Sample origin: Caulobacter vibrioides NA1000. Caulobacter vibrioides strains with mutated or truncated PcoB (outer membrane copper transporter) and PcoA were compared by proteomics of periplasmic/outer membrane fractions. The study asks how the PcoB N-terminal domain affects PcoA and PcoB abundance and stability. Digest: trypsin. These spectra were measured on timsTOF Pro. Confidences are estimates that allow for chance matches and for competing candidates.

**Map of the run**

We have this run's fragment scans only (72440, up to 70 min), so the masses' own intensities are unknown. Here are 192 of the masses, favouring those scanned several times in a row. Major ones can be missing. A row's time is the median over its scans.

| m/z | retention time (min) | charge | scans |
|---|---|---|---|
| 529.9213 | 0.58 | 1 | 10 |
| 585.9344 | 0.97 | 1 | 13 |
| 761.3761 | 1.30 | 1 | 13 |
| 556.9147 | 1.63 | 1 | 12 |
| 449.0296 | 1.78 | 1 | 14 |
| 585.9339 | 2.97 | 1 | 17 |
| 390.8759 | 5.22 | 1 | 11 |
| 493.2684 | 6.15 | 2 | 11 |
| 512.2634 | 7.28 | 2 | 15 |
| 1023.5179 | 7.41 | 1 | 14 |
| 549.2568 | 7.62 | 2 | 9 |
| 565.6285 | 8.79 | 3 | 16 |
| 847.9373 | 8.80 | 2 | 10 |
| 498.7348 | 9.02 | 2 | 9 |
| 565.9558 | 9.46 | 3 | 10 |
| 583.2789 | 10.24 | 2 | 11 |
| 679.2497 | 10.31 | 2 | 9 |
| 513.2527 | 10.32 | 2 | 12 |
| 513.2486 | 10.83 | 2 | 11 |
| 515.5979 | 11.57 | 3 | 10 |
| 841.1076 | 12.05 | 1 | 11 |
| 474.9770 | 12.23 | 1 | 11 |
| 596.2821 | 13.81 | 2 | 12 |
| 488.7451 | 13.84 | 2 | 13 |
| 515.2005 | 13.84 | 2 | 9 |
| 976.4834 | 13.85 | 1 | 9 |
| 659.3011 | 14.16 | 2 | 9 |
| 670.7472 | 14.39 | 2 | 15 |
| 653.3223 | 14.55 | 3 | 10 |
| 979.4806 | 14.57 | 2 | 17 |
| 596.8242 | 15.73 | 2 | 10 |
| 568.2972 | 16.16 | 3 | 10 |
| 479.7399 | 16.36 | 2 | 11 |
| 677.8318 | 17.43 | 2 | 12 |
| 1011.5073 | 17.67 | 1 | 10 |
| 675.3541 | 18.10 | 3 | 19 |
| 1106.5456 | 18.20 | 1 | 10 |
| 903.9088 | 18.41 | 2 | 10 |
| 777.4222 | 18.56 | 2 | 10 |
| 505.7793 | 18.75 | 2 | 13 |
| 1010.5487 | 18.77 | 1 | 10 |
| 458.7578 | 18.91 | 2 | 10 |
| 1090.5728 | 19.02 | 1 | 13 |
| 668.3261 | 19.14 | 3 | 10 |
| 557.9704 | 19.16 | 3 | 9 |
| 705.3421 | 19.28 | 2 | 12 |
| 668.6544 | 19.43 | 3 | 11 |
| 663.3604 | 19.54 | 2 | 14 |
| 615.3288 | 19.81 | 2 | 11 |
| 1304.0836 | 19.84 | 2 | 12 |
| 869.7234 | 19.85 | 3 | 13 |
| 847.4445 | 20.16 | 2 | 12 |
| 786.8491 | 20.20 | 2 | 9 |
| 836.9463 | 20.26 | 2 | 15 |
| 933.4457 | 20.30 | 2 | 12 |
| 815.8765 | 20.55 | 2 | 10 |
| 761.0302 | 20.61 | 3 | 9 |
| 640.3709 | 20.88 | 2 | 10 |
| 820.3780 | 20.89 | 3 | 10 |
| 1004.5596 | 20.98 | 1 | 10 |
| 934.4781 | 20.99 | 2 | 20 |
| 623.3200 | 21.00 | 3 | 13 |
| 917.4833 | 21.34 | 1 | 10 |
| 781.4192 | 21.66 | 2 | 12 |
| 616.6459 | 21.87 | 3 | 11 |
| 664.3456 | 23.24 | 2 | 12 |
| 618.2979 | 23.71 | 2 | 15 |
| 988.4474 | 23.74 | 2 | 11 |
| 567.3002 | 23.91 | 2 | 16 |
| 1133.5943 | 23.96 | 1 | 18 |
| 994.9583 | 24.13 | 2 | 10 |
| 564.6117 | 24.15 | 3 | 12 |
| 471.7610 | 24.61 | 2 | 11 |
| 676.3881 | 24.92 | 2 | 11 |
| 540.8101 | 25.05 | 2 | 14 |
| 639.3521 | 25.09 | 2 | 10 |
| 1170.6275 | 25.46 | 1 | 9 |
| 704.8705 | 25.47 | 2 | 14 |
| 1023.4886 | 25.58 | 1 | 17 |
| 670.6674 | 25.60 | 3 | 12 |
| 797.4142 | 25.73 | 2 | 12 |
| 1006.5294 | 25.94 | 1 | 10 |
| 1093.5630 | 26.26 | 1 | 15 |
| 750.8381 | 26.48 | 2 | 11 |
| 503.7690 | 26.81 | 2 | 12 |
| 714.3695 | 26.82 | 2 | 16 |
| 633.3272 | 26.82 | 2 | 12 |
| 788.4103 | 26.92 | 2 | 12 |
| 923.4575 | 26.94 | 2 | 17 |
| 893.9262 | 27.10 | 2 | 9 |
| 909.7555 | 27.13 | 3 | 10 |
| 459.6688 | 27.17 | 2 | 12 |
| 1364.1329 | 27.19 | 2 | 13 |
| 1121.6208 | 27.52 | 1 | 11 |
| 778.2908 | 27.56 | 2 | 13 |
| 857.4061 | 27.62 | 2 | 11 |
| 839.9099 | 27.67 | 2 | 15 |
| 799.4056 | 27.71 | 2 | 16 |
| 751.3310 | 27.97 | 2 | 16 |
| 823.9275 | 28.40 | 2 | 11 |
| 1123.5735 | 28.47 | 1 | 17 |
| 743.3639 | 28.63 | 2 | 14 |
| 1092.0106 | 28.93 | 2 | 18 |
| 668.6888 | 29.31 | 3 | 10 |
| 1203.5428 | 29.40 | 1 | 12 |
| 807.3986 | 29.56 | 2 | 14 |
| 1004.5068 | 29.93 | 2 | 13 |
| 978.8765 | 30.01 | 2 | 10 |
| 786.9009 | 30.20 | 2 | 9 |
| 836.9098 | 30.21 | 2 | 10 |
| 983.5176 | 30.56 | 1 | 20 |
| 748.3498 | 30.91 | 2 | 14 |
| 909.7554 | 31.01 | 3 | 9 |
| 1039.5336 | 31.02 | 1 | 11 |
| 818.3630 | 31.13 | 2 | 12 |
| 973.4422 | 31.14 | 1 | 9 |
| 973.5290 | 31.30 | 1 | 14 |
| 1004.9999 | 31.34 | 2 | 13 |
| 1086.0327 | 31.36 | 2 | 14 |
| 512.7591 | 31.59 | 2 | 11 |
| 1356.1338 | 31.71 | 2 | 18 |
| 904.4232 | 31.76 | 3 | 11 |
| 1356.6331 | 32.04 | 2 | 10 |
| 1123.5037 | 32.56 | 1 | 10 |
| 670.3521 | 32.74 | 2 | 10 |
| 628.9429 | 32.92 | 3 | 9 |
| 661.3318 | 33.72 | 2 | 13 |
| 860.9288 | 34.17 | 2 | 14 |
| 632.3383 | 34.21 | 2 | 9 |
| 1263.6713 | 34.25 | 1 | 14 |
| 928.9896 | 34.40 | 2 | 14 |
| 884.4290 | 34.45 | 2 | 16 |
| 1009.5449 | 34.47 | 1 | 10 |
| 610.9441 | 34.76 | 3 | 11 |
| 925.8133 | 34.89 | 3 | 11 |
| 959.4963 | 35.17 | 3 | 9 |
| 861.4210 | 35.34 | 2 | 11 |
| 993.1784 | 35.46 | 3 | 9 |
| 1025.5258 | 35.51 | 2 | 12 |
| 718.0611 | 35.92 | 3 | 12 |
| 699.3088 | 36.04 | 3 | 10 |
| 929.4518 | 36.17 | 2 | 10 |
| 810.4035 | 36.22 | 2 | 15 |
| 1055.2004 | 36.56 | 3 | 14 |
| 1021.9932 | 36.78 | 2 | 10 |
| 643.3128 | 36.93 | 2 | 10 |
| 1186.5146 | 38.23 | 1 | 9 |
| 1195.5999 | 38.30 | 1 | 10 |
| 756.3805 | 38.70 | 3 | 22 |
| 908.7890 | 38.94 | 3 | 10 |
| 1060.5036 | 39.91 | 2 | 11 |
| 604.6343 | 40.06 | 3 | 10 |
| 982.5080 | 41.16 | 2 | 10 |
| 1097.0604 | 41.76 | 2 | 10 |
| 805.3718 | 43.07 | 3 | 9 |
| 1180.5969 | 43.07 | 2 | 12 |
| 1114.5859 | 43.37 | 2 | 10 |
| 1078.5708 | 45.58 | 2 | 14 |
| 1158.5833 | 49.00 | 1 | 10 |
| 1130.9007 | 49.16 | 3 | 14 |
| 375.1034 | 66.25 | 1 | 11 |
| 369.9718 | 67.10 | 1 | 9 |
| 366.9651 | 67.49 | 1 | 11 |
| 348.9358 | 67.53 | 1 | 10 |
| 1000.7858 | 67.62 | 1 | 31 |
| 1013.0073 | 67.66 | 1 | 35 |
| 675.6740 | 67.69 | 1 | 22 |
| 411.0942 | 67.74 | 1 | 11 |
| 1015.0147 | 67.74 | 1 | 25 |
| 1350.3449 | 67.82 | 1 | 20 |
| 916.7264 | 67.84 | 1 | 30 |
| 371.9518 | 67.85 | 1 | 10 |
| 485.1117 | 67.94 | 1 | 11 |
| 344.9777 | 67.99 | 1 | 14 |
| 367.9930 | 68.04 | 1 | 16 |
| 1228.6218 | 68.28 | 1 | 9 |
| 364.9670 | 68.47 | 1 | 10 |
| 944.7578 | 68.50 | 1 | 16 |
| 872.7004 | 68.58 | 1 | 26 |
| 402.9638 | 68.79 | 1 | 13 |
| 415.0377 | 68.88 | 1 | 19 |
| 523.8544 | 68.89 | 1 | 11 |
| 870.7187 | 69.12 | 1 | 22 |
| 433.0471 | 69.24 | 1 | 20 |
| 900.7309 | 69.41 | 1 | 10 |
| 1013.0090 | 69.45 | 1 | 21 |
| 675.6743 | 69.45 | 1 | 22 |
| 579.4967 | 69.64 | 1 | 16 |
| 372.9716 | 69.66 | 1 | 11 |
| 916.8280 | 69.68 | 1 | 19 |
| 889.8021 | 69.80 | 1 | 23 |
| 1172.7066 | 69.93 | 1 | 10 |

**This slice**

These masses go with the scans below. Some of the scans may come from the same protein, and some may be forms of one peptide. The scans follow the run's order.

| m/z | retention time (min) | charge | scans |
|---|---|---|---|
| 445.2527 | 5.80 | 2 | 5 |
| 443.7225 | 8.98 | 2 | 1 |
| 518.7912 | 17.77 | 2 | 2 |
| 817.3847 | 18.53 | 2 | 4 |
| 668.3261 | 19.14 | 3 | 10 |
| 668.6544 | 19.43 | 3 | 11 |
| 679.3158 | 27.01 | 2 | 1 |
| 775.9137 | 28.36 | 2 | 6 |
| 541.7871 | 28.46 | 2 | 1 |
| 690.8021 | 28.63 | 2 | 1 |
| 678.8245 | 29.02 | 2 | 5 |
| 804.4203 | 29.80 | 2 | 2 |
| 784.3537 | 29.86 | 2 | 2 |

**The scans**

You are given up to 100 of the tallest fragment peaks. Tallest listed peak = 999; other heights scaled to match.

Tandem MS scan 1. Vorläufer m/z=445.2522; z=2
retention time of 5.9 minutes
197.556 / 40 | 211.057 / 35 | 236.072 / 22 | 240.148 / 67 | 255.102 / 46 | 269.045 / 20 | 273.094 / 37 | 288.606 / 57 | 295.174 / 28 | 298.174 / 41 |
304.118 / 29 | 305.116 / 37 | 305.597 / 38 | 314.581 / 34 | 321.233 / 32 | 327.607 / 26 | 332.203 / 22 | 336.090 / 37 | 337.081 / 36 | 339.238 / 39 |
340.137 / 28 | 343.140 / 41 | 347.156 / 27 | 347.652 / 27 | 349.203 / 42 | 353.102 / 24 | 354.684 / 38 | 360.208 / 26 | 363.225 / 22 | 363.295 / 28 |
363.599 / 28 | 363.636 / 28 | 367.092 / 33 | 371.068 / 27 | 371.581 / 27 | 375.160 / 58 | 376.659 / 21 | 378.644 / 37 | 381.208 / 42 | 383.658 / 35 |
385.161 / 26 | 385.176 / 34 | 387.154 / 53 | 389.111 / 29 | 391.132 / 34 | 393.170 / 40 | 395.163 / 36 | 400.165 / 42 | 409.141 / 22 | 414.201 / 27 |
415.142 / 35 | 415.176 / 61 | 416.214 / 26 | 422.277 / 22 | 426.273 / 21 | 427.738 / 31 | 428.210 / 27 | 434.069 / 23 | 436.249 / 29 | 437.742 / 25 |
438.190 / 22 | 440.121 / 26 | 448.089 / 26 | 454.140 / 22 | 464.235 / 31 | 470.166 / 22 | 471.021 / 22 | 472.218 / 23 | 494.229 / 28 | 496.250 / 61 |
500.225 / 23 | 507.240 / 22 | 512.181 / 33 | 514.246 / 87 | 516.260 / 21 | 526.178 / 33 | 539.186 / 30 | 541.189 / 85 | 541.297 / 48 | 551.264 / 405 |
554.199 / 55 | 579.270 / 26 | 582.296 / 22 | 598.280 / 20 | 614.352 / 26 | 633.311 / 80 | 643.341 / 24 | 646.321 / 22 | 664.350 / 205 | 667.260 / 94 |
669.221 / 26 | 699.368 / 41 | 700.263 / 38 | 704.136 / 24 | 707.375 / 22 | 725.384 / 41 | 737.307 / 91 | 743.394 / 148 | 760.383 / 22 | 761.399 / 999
Top candidate: KPISDTTK (0.99)
Protein: TonB-dependent receptor (CCNA_01042, A0A0H3C705)
Fragment assignments:
ion	m/z
PIS internal	298.174
b3-H2O+	321.233
b3+	339.238
y3+	349.203
y7++	381.208
b4+	426.273
parent-H2O++	436.249
y4+	464.235
PISDT internal	514.246
b5+	541.297
y5+	551.264
y6+	664.350
b7-H2O+	725.384
b7+	743.394
y7+	761.399

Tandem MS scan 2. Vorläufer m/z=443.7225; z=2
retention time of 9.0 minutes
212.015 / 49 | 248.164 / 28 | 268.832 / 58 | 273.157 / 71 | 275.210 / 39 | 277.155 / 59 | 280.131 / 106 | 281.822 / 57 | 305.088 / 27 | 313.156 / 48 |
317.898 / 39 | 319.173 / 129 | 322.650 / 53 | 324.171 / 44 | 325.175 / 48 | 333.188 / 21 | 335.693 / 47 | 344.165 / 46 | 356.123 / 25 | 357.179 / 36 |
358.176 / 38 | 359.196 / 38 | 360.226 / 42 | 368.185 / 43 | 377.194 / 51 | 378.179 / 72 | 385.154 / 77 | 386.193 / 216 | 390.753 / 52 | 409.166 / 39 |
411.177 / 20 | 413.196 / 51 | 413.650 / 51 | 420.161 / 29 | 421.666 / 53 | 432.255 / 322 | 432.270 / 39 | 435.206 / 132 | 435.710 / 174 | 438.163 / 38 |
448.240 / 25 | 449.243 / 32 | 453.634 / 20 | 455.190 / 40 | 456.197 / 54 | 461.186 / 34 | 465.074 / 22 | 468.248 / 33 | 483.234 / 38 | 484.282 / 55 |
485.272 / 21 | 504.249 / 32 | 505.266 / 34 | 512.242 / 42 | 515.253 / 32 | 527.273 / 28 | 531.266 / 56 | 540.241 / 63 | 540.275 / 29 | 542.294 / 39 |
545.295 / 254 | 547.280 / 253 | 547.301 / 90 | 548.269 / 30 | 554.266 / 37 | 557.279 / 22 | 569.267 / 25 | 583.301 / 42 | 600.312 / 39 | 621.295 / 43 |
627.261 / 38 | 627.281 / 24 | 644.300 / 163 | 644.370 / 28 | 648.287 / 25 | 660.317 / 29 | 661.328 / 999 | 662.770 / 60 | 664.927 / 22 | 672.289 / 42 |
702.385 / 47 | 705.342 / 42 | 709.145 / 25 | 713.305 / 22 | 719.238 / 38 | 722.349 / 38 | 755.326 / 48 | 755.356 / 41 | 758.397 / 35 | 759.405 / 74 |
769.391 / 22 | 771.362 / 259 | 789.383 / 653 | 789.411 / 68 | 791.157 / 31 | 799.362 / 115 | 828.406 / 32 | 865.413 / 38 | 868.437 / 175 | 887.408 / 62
Top candidate: PQNDLSGR (0.99)
Protein: TonB-dependent receptor (CCNA_01042, A0A0H3C705)
Fragment assignments:
ion	m/z
y3+	319.173
y6-NH3++	322.650
y7-H2O++	386.193
y4+	432.255
parent-NH3++	435.206
b4-NH3+	438.163
b4+	455.190
y5+	547.280
y6-NH3+	644.300
y6+	661.328
y7-H2O+	771.362
y7+	789.383

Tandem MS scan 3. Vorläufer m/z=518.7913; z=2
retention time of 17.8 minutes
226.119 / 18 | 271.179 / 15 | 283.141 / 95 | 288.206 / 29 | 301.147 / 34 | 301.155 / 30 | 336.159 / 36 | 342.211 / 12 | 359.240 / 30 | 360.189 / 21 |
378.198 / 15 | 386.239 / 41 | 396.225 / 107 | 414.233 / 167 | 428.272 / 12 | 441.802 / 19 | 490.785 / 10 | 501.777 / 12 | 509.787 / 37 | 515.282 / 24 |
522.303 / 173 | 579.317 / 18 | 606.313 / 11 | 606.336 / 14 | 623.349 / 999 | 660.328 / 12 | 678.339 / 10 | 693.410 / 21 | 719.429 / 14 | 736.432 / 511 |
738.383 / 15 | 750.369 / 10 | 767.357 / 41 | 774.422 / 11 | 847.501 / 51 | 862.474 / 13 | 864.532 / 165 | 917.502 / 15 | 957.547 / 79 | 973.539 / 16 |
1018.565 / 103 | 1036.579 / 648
Top candidate: GDKITYAIR (0.50); GDKITYALR (0.50)
The I/L forms fit the peaks equally well.
Protein: TonB-dependent receptor (CCNA_01042, A0A0H3C705)
Fragment assignments, taking the likeliest candidate:
ion	m/z
y2-NH3+	271.179
b3-H2O+	283.141
y2+	288.206
b3+	301.147
y3-NH3+	342.211
y3+	359.240
a4+	386.239
b4-H2O+	396.225
b4+	414.233
parent-H2O++	509.787
b5+	515.282
y4+	522.303
y5-NH3+	606.336
y5+	623.349
b6-H2O+	660.328
b6+	678.339
y6+	736.432
y7-NH3+	847.501
b8+	862.474
y7+	864.532
parent+	1036.579

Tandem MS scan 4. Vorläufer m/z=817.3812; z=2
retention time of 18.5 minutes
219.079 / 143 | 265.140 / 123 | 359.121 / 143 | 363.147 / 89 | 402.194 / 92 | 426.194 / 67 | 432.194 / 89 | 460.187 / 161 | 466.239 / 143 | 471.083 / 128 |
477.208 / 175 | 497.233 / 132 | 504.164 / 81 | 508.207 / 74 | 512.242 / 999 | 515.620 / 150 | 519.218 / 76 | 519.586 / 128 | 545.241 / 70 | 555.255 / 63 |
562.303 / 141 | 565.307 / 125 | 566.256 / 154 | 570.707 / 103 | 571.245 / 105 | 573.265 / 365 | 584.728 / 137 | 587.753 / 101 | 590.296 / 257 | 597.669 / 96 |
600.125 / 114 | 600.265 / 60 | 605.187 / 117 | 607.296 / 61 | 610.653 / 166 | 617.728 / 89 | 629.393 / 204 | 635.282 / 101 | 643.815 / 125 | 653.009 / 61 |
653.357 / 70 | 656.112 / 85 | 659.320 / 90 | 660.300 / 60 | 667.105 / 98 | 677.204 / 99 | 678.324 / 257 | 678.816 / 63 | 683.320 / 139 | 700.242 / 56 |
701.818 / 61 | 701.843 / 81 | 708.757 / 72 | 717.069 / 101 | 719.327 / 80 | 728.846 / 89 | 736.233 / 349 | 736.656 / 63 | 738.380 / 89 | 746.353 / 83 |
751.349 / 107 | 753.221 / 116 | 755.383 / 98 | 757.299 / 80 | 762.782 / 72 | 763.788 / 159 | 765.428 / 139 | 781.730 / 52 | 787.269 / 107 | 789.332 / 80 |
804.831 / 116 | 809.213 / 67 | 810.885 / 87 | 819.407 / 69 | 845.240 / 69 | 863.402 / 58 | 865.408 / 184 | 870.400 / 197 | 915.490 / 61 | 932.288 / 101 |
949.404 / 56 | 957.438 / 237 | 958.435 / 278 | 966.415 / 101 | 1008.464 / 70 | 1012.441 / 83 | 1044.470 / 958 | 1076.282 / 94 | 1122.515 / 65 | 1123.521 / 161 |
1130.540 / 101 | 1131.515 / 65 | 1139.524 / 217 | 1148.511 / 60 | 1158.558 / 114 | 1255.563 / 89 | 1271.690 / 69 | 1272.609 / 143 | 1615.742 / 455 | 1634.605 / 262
Top candidate: AGAYNLSSDSRPPNAN (0.99)
Protein: TonB-dependent receptor (CCNA_01042, A0A0H3C705)
Fragment assignments:
ion	m/z
NLSS internal	402.194
b5-NH3+	460.187
b5+	477.208
y5+	512.242
b6-NH3+	573.265
b6+	590.296
b7-H2O+	659.320
b7-NH3+	660.300
b8-H2O+	746.353
b15++	751.349
y7+	755.383
y8+	870.400
b10-NH3+	949.404
y9+	957.438
y9+ isotope	958.435
b10+	966.415
y10+	1044.470
b11+	1122.515
y11-H2O+	1139.524

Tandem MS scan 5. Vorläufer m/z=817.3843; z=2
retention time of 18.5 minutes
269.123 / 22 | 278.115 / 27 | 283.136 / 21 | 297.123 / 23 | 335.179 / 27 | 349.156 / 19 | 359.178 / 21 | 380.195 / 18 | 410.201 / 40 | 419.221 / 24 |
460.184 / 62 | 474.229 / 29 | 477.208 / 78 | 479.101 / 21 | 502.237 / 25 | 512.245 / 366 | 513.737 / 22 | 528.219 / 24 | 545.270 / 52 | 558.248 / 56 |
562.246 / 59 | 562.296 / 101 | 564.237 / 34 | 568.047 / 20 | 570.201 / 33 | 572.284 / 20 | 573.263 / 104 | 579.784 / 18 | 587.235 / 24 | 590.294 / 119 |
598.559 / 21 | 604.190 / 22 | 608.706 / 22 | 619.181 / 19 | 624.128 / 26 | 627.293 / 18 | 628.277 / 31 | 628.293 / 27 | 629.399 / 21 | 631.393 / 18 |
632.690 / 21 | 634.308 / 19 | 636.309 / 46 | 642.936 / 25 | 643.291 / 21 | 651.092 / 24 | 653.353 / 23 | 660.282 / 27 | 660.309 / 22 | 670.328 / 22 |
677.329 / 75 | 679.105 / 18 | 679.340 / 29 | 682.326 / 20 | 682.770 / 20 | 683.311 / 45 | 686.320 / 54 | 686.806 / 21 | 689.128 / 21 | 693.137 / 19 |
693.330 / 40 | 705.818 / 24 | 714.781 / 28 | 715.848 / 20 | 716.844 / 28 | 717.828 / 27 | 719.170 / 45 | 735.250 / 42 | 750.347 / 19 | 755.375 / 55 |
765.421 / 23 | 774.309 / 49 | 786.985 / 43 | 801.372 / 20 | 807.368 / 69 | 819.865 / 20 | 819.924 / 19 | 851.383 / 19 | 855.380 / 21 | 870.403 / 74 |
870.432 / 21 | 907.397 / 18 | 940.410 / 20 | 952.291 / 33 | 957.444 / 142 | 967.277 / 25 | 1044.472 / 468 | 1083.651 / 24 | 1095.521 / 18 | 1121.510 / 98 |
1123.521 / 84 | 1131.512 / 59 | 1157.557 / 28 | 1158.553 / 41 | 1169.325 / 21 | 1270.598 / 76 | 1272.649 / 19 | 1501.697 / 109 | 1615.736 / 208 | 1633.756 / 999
The same precursor as scan 4 and at about the same time. The peaks in common include scan 4's b5+, b6+, y5+, y7+, y8+, y9+ and y10+.
Top candidate: AGAYNLSSDSRPPNAN (0.99)
Protein: TonB-dependent receptor (CCNA_01042, A0A0H3C705)
Fragment assignments:
ion	m/z
PPNA internal	380.195
b5-NH3+	460.184
b5+	477.208
y5+	512.245
y10-H2O++	513.737
a6+	562.296
b6-H2O+	572.284
b6-NH3+	573.263
b6+	590.294
y12-H2O++	627.293
y12++	636.309
b7-NH3+	660.309
b7+	677.329
b14++	715.848
y13++	717.828
y7+	755.375
y8+	870.403
y9-NH3+	940.410
y9+	957.444
y10+	1044.472
y11+	1157.557
b15+	1501.697
parent+	1633.756

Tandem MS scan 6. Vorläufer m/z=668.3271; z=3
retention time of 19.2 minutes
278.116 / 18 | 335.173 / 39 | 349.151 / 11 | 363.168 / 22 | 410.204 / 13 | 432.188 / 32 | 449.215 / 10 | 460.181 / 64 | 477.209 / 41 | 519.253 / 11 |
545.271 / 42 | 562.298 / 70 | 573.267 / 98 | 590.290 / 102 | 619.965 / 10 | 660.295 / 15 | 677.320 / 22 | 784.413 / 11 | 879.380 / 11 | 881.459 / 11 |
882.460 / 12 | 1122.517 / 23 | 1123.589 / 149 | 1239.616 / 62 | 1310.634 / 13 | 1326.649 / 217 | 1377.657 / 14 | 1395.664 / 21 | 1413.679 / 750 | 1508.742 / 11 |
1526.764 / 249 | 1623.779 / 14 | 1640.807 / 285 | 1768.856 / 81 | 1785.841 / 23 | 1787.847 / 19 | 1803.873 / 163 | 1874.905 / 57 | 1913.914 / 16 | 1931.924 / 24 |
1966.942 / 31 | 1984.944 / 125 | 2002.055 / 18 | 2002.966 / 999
Against scan 5, the neutral mass is about 369.21 Da heavier. The peaks in common include that scan's b5+, b6+ and b7+. Moved by the same mass: scan 5's y5+ to 881.459 (y9+ here), y8+ to 1239.616 (y12+ here), y9+ to 1326.649 (y13+ here), y10+ to 1413.679 (y14+ here), y11+ to 1526.764 (y15+ here).
Top candidate: AGAYNLSSDSRPPNANGVGR (0.99)
Protein: TonB-dependent receptor (CCNA_01042, A0A0H3C705)
Fragment assignments:
ion	m/z
a4+	335.173
AYN internal	349.151
b4+	363.168
a5+	449.215
b5-NH3+	460.181
b5+	477.209
a6+	562.298
b6-NH3+	573.267
b6+	590.290
b7-NH3+	660.295
b7+	677.320
y8+	784.413
b9+	879.380
y9+	881.459
y9+ isotope	882.460
b11+	1122.517
y12+	1239.616
y13+	1326.649
y14-H2O+	1395.664
y14+	1413.679
y15-H2O+	1508.742
y15+	1526.764
y16-NH3+	1623.779
y16+	1640.807
y17-H2O+	1785.841
y17+	1803.873
y18+	1874.905
y19-H2O+	1913.914
y19+	1931.924
parent+	2002.966

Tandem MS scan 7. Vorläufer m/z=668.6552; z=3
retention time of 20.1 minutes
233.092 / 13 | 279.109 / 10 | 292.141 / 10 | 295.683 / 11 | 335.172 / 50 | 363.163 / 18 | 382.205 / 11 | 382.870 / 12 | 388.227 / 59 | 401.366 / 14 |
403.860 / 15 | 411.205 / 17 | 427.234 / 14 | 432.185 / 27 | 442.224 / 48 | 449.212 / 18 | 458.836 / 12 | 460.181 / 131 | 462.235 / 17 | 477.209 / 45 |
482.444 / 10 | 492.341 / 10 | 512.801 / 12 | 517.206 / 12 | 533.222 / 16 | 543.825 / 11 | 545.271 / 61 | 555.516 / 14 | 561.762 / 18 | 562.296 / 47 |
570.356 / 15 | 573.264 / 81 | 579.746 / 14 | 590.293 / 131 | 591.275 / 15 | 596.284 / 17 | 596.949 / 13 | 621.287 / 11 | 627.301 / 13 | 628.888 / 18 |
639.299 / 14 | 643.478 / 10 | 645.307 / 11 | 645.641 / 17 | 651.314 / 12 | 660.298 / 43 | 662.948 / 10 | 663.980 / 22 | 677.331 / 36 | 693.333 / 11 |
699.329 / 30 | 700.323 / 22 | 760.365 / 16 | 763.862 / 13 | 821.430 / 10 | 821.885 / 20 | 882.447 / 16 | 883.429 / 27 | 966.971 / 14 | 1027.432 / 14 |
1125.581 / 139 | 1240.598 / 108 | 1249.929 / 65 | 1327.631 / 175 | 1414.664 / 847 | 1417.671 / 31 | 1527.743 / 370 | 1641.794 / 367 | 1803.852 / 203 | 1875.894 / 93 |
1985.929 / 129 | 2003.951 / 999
Against scan 6, the neutral mass is about 0.98 Da heavier. The peaks in common include that scan's b4+, b5+, b6+ and b7+. Shifted by that mass: scan 6's y9+ to 882.447, y12+ to 1240.598, y13+ to 1327.631, y14+ to 1414.664, y15+ to 1527.743.
Top candidate: AGAYNLSSDSRPPNAN[Deamidated]GVGR (0.80); AGAYNLSSDSRPPNANGVGR[Deamidated] (0.10); AGAYNLSSDSRPPN[Deamidated]ANGVGR (0.05)
Localization is not certain.
Protein: TonB-dependent receptor (CCNA_01042, A0A0H3C705)
Fragment assignments, taking the likeliest candidate:
ion	m/z
a4+	335.172
b4+	363.163
y4+	388.227
a5+	449.212
b5-NH3+	460.181
AYNL internal	462.235
b5+	477.209
b11++	561.762
a6+	562.296
b6-NH3+	573.264
b6+	590.293
b7-NH3+	660.298
b7+	677.331
y14-NH3++	699.329
y9+	882.447
y19++	966.971
y11+	1125.581
y12+	1240.598
y13+	1327.631
y14+	1414.664
y15+	1527.743
y16+	1641.794
y18+	1875.894
parent+	2003.951

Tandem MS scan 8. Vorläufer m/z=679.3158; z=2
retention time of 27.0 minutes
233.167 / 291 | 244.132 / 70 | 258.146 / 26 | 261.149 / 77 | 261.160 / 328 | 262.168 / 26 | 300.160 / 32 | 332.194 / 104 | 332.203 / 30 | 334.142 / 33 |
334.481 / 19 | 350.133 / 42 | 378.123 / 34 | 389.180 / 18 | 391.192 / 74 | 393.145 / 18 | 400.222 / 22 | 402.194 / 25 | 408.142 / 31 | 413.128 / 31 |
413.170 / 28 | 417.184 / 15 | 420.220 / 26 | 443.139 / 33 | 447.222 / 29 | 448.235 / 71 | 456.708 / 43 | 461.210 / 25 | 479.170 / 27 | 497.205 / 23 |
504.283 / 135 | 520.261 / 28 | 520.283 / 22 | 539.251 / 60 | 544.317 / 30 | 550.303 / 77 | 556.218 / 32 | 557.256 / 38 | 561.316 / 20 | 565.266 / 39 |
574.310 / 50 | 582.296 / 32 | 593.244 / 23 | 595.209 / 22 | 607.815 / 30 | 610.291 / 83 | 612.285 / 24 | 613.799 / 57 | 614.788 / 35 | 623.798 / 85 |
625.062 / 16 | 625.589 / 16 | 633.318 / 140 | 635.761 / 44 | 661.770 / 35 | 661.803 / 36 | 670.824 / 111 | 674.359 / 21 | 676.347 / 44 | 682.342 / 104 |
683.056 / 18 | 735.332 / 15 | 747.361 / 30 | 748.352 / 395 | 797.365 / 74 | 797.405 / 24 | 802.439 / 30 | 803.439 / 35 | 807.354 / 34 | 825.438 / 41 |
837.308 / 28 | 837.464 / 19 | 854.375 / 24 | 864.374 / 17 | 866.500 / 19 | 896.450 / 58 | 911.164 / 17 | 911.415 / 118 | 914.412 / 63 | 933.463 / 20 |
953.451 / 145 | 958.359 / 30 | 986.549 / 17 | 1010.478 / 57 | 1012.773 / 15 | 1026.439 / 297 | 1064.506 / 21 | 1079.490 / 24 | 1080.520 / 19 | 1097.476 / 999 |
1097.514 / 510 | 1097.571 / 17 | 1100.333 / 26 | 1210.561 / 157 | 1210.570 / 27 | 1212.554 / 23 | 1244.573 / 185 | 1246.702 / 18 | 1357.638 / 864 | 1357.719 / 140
Top candidate: FIADYN[Deamidated]EISER (0.99)
Protein: TonB-dependent receptor (CCNA_01042, A0A0H3C705)
Fragment assignments:
ion	m/z
a2+	233.167
b2+	261.160
b3+	332.194
ADY internal	350.133
y3+	391.192
YN[Deamidated]E internal	408.142
b4+	447.222
y4+	504.283
a5+	582.296
b5+	610.291
y5+	633.318
y6+	748.352
y7+	911.415
y8+	1026.439
y9+	1097.476
y10+	1210.561

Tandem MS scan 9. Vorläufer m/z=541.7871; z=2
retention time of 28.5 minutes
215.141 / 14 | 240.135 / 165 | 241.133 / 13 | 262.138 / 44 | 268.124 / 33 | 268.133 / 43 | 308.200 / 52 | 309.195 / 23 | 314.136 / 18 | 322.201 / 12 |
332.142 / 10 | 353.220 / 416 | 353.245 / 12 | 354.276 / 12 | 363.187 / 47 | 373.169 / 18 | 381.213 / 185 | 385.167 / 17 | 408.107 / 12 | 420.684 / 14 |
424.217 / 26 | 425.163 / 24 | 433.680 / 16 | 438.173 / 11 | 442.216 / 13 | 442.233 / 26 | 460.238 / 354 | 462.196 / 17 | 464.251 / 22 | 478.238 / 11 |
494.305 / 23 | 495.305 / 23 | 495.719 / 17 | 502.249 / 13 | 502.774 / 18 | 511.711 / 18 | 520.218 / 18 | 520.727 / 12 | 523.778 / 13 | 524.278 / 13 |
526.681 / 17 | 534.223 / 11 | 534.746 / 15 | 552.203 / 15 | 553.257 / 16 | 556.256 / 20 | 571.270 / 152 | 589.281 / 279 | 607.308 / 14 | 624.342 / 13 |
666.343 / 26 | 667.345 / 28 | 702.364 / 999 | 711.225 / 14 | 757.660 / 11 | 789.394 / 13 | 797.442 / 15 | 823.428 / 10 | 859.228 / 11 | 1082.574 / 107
Top candidate: GD[Dehydrated]LLIEPTDK (0.85)
Protein: TonB-dependent receptor (CCNA_01042, A0A0H3C705)
Fragment assignments:
ion	m/z
a3+	240.135
y2+	262.138
b3+	268.133
PTD internal	314.136
a4+	353.220
y3+	363.187
b4+	381.213
y4-H2O+	442.233
y4+	460.238
y5-H2O+	571.270
y5+	589.281
y6+	702.364
y7-H2O+	797.442
parent+	1082.574

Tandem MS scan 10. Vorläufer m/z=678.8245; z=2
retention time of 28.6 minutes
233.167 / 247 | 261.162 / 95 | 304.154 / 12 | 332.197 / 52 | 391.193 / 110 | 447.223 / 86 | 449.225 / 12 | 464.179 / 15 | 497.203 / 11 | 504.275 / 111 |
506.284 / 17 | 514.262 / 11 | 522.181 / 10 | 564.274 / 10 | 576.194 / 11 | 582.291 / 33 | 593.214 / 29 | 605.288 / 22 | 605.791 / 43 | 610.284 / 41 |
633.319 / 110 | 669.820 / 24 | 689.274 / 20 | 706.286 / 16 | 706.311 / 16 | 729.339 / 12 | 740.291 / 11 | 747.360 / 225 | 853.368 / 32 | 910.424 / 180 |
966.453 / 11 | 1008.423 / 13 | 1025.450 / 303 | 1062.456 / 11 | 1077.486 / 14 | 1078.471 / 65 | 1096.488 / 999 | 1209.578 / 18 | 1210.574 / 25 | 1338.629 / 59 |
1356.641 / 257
Against scan 8, the neutral mass is about 0.98 Da lighter. Shared peaks include scan 8's b2+, b3+, b4+, b5+, y3+, y4+ and y5+. Shifted by that mass: that scan's y6+ to 747.360, y7+ to 910.424, y8+ to 1025.450, y9+ to 1096.488, y10+ to 1209.578.
Top candidate: FIADYNEISER (0.99)
Protein: TonB-dependent receptor (CCNA_01042, A0A0H3C705)
Fragment assignments:
ion	m/z
a2+	233.167
b2+	261.162
b3+	332.197
y3+	391.193
b4+	447.223
ADYN internal	464.179
y4+	504.275
DYNE internal	522.181
a5+	582.291
y10++	605.288
b5+	610.284
y5+	633.319
parent-H2O++	669.820
b6-H2O+	706.311
y6+	747.360
b7+	853.368
y7+	910.424
b8+	966.453
y8-NH3+	1008.423
y8+	1025.450
y9-H2O+	1078.471
y9+	1096.488
y10+	1209.578
y10+ isotope	1210.574
parent+	1356.641

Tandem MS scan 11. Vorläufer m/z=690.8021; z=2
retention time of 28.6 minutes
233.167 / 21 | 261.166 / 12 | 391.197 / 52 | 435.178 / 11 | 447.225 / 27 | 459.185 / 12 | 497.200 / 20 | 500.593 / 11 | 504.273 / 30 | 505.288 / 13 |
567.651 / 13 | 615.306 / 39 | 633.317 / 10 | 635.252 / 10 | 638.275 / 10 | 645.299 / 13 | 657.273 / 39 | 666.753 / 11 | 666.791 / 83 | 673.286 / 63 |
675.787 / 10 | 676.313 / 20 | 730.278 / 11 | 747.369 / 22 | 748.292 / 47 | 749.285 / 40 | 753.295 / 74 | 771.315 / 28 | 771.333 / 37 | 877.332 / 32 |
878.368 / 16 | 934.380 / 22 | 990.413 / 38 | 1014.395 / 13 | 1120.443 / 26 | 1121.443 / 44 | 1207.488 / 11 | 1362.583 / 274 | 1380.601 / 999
Top candidate: FIADYNEISER with an aluminium ion in place of three protons (+23.958 Da) (unlocalised) (0.40)
Protein: TonB-dependent receptor (CCNA_01042, A0A0H3C705), if the peptide is right
Fragment assignments:
ion	m/z
a2+	233.167
y3+	391.197
b4+	447.225
y7-NH3++	459.185
y4+	504.273
y5+	657.273
y6+	771.315
b7+	877.332
y7+	934.380
b8+	990.413
y9+	1120.443
parent+	1380.601

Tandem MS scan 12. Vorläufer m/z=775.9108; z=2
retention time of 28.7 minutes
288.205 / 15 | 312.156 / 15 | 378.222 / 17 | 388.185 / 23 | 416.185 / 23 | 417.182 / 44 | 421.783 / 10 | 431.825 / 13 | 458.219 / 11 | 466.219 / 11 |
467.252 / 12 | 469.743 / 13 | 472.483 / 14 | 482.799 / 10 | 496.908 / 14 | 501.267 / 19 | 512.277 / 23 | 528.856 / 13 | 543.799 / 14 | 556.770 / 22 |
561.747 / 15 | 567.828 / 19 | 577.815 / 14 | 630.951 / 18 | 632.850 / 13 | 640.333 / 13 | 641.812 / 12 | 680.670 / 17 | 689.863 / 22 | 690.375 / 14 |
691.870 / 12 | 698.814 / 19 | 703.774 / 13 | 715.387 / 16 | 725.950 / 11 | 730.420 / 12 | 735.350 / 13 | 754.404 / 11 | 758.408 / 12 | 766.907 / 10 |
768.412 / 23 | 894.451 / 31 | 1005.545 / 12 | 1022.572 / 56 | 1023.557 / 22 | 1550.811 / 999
Top candidate: TANEIKTFTQEIR (0.90)
Protein: TonB-dependent receptor (CCNA_01042, A0A0H3C705)
Fragment assignments:
ion	m/z
y2+	288.205
a4+	388.185
b4+	416.185
y10++	632.850
b6-NH3+	640.333
y11++	689.863
b7+	758.408
parent-H2O++	766.907
y8-NH3+	1005.545
y8+	1022.572

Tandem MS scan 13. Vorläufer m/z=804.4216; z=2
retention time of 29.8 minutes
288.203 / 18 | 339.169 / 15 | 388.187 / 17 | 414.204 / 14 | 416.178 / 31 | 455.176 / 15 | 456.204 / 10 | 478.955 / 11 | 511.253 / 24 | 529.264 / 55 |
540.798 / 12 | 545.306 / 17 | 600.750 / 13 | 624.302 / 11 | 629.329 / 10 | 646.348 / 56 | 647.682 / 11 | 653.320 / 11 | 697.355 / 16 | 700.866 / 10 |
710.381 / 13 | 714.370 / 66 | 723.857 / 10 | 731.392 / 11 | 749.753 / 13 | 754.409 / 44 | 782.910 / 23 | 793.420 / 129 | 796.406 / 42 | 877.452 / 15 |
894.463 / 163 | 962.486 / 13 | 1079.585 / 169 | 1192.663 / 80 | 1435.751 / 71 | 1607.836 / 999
Against scan 12, the neutral mass is about 57.02 Da heavier. Recurring here: scan 12's b4+ and y2+. Shifted by that mass: scan 12's y8+ to 1079.585.
Top candidate: TANEIK[Carbamidomethyl]TFTQEIR (0.90)
Protein: TonB-dependent receptor (CCNA_01042, A0A0H3C705)
Fragment assignments:
ion	m/z
y2+	288.203
b4+	416.178
b5-H2O+	511.253
b5+	529.264
y4+	545.306
y5-NH3+	629.329
y5+	646.348
b6-NH3+	697.355
b6+	714.370
y6+	793.420
y7-NH3+	877.452
y7+	894.463
b8+	962.486
y8+	1079.585
y9+	1192.663
y11+	1435.751
parent+	1607.836

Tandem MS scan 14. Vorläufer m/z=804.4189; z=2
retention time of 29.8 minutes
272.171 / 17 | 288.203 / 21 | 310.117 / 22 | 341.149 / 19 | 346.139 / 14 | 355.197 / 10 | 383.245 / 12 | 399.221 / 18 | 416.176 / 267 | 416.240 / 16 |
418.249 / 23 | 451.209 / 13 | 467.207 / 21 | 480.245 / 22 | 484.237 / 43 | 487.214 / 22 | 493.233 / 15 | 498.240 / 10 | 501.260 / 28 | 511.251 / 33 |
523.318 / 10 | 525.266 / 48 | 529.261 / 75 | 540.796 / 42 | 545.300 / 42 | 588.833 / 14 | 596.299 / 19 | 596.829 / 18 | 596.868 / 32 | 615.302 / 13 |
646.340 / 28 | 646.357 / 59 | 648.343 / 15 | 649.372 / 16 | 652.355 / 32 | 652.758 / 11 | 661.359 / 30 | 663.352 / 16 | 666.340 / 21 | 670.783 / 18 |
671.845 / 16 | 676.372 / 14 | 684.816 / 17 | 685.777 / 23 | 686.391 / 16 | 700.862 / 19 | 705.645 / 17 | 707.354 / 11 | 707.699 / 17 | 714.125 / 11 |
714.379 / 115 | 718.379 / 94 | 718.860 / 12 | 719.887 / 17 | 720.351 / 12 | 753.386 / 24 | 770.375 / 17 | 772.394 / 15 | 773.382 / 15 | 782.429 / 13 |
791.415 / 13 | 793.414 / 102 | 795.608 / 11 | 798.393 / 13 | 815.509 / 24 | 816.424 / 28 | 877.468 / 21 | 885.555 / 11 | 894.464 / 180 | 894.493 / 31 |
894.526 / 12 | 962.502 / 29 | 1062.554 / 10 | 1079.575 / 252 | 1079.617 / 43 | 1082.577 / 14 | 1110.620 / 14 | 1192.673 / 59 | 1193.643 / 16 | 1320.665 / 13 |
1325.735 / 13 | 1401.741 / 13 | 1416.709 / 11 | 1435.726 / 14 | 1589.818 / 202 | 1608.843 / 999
The same precursor as scan 13 and at about the same time. Shared peaks include that scan's y2+, y4+, y5+, y6+, y7+, y8+, y9+ and y11+.
Top candidate: TANEIK[Carbamidomethyl]TFTQEIR (0.90)
Protein: TonB-dependent receptor (CCNA_01042, A0A0H3C705)
Fragment assignments:
ion	m/z
y2+	288.203
b4+	416.176
b5-H2O+	511.251
b5+	529.261
y4+	545.300
b10++	596.299
y9++	596.829
y5+	646.357
y10-H2O++	652.355
y10++	661.359
b6+	714.379
y11++	718.379
y6+	793.414
b7-NH3+	798.393
y7+	894.464
b8+	962.502
y8-NH3+	1062.554
y8+	1079.575
y9+	1192.673
b11+	1320.665
b12-NH3+	1416.709
y11+	1435.726

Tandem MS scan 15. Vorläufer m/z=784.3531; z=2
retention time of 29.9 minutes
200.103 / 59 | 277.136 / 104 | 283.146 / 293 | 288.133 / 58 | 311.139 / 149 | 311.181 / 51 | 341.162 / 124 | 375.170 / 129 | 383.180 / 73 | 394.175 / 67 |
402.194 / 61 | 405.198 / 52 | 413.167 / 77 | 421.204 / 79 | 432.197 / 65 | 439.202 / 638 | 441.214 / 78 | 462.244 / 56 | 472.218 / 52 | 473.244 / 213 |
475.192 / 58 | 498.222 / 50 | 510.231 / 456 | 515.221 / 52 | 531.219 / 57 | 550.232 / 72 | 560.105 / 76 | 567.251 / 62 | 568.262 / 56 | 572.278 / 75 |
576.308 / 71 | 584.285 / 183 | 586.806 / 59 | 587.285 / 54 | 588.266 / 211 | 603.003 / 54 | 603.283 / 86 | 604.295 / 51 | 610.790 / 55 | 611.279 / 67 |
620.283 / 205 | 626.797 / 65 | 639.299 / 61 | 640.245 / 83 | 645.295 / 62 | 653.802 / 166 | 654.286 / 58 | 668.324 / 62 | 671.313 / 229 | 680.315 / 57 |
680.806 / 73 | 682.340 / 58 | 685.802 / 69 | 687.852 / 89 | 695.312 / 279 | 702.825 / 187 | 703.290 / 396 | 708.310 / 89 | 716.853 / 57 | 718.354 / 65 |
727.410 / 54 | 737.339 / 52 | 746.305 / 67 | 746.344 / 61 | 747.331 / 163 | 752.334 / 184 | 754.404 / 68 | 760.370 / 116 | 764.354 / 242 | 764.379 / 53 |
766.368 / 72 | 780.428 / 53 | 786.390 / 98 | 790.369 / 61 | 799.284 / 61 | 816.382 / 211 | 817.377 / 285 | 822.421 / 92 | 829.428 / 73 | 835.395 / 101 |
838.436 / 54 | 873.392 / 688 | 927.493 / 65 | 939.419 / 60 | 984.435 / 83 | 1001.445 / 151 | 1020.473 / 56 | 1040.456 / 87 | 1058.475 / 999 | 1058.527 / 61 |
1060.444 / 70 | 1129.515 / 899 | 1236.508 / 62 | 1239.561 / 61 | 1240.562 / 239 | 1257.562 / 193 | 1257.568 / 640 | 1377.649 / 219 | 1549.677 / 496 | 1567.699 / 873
Top candidate: YFQAGQGIDDYYK (0.99)
Protein: TonB-dependent receptor (CCNA_01042, A0A0H3C705)
Fragment assignments:
ion	m/z
QA internal	200.103
a2+	283.146
b2+	311.139
b3+	439.202
y3+	473.244
b4+	510.231
b5-NH3+	550.232
b5+	567.251
y4+	588.266
y11-H2O++	620.283
b6+	695.312
y12++	702.825
y5+	703.290
b7+	752.334
y6+	816.382
y7+	873.392
y8-NH3+	984.435
y8+	1001.445
y9-H2O+	1040.456
y9+	1058.475
y10+	1129.515
y11-H2O+	1239.561
y11-NH3+	1240.562
y11+	1257.568
parent+	1567.699

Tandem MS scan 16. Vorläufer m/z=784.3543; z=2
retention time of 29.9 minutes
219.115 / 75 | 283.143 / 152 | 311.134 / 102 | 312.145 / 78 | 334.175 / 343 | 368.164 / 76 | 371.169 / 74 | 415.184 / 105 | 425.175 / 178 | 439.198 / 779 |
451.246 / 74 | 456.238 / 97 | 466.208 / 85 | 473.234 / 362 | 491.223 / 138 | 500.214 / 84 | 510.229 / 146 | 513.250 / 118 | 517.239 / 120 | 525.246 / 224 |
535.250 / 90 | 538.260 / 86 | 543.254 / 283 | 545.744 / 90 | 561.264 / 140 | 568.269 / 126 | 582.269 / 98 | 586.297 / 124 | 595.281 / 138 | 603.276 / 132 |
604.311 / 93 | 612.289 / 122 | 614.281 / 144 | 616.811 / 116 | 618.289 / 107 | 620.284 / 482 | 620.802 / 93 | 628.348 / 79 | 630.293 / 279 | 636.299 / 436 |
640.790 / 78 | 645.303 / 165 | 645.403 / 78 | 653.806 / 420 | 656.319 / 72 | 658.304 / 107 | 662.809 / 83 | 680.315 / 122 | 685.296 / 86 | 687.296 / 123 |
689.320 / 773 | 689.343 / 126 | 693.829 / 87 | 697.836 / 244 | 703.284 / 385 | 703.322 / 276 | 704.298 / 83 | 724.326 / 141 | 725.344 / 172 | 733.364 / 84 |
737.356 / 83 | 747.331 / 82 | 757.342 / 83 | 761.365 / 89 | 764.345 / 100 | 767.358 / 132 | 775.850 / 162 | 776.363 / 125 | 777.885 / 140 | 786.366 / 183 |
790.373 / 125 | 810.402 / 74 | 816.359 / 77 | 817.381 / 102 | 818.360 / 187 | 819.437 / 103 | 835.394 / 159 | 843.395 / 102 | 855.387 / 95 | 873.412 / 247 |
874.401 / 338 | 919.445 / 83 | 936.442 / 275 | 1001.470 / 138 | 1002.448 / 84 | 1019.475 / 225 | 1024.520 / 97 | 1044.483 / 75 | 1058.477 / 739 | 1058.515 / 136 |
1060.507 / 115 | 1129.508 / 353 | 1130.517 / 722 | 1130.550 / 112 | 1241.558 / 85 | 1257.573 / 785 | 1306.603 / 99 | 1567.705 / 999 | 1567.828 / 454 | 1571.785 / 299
Same precursor as scan 15 and at about the same time. Recurring here: scan 15's b3+, b4+, y3+, y5+, y7+, y9+, y10+ and y11+.
Top candidate: YFQAGQGIDDYYK (0.99)
Protein: TonB-dependent receptor (CCNA_01042, A0A0H3C705)
Fragment assignments:
ion	m/z
a2+	283.143
b2+	311.134
b3+	439.198
y3+	473.234
b4+	510.229
y11-H2O++	620.284
y5-H2O+	685.296
y12-H2O++	693.829
y5+	703.284
parent-NH3++	775.850
y7-H2O+	855.387
y7+	873.412
y8+	1001.470
y9+	1058.477
y10+	1129.508
y11+	1257.573
parent+	1567.705

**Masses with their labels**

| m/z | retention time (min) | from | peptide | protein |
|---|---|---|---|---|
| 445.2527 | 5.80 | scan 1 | KPISDTTK | TonB-dependent receptor (A0A0H3C705) |
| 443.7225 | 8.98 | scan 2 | PQNDLSGR | TonB-dependent receptor (A0A0H3C705) |
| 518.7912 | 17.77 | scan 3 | GDKITYAIR (I or L uncertain) | TonB-dependent receptor (A0A0H3C705) |
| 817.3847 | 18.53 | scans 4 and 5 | AGAYNLSSDSRPPNAN | TonB-dependent receptor (A0A0H3C705) |
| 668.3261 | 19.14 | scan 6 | AGAYNLSSDSRPPNANGVGR | TonB-dependent receptor (A0A0H3C705) |
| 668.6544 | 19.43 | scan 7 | AGAYNLSSDSRPPNAN[Deamidated]GVGR (site uncertain) | TonB-dependent receptor (A0A0H3C705) |
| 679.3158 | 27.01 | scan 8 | FIADYN[Deamidated]EISER | TonB-dependent receptor (A0A0H3C705) |
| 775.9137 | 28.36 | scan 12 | TANEIKTFTQEIR | TonB-dependent receptor (A0A0H3C705) |
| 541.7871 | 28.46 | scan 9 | GD[Dehydrated]LLIEPTDK | TonB-dependent receptor (A0A0H3C705) |
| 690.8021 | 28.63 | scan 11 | FIADYNEISER + an aluminium ion in place of three protons (+23.958 Da) (site open) (only a guess) | TonB-dependent receptor (A0A0H3C705), if the peptide is right |
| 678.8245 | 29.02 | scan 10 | FIADYNEISER | TonB-dependent receptor (A0A0H3C705) |
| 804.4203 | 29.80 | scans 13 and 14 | TANEIK[Carbamidomethyl]TFTQEIR | TonB-dependent receptor (A0A0H3C705) |
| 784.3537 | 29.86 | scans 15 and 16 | YFQAGQGIDDYYK | TonB-dependent receptor (A0A0H3C705) |

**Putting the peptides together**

- Scans 1, 2, 3, 4, 5, 6, 7, 8, 9, 10, 12, 13, 14, 15 and 16: 9 peptides of TonB-dependent receptor (CCNA_01042, A0A0H3C705). These scans cover residues 228-237, 242-252, 274-281, 293-300, 344-356, 443-455, 553-561 and 581-600 of its 831 residues. Scan 11 may belong here too.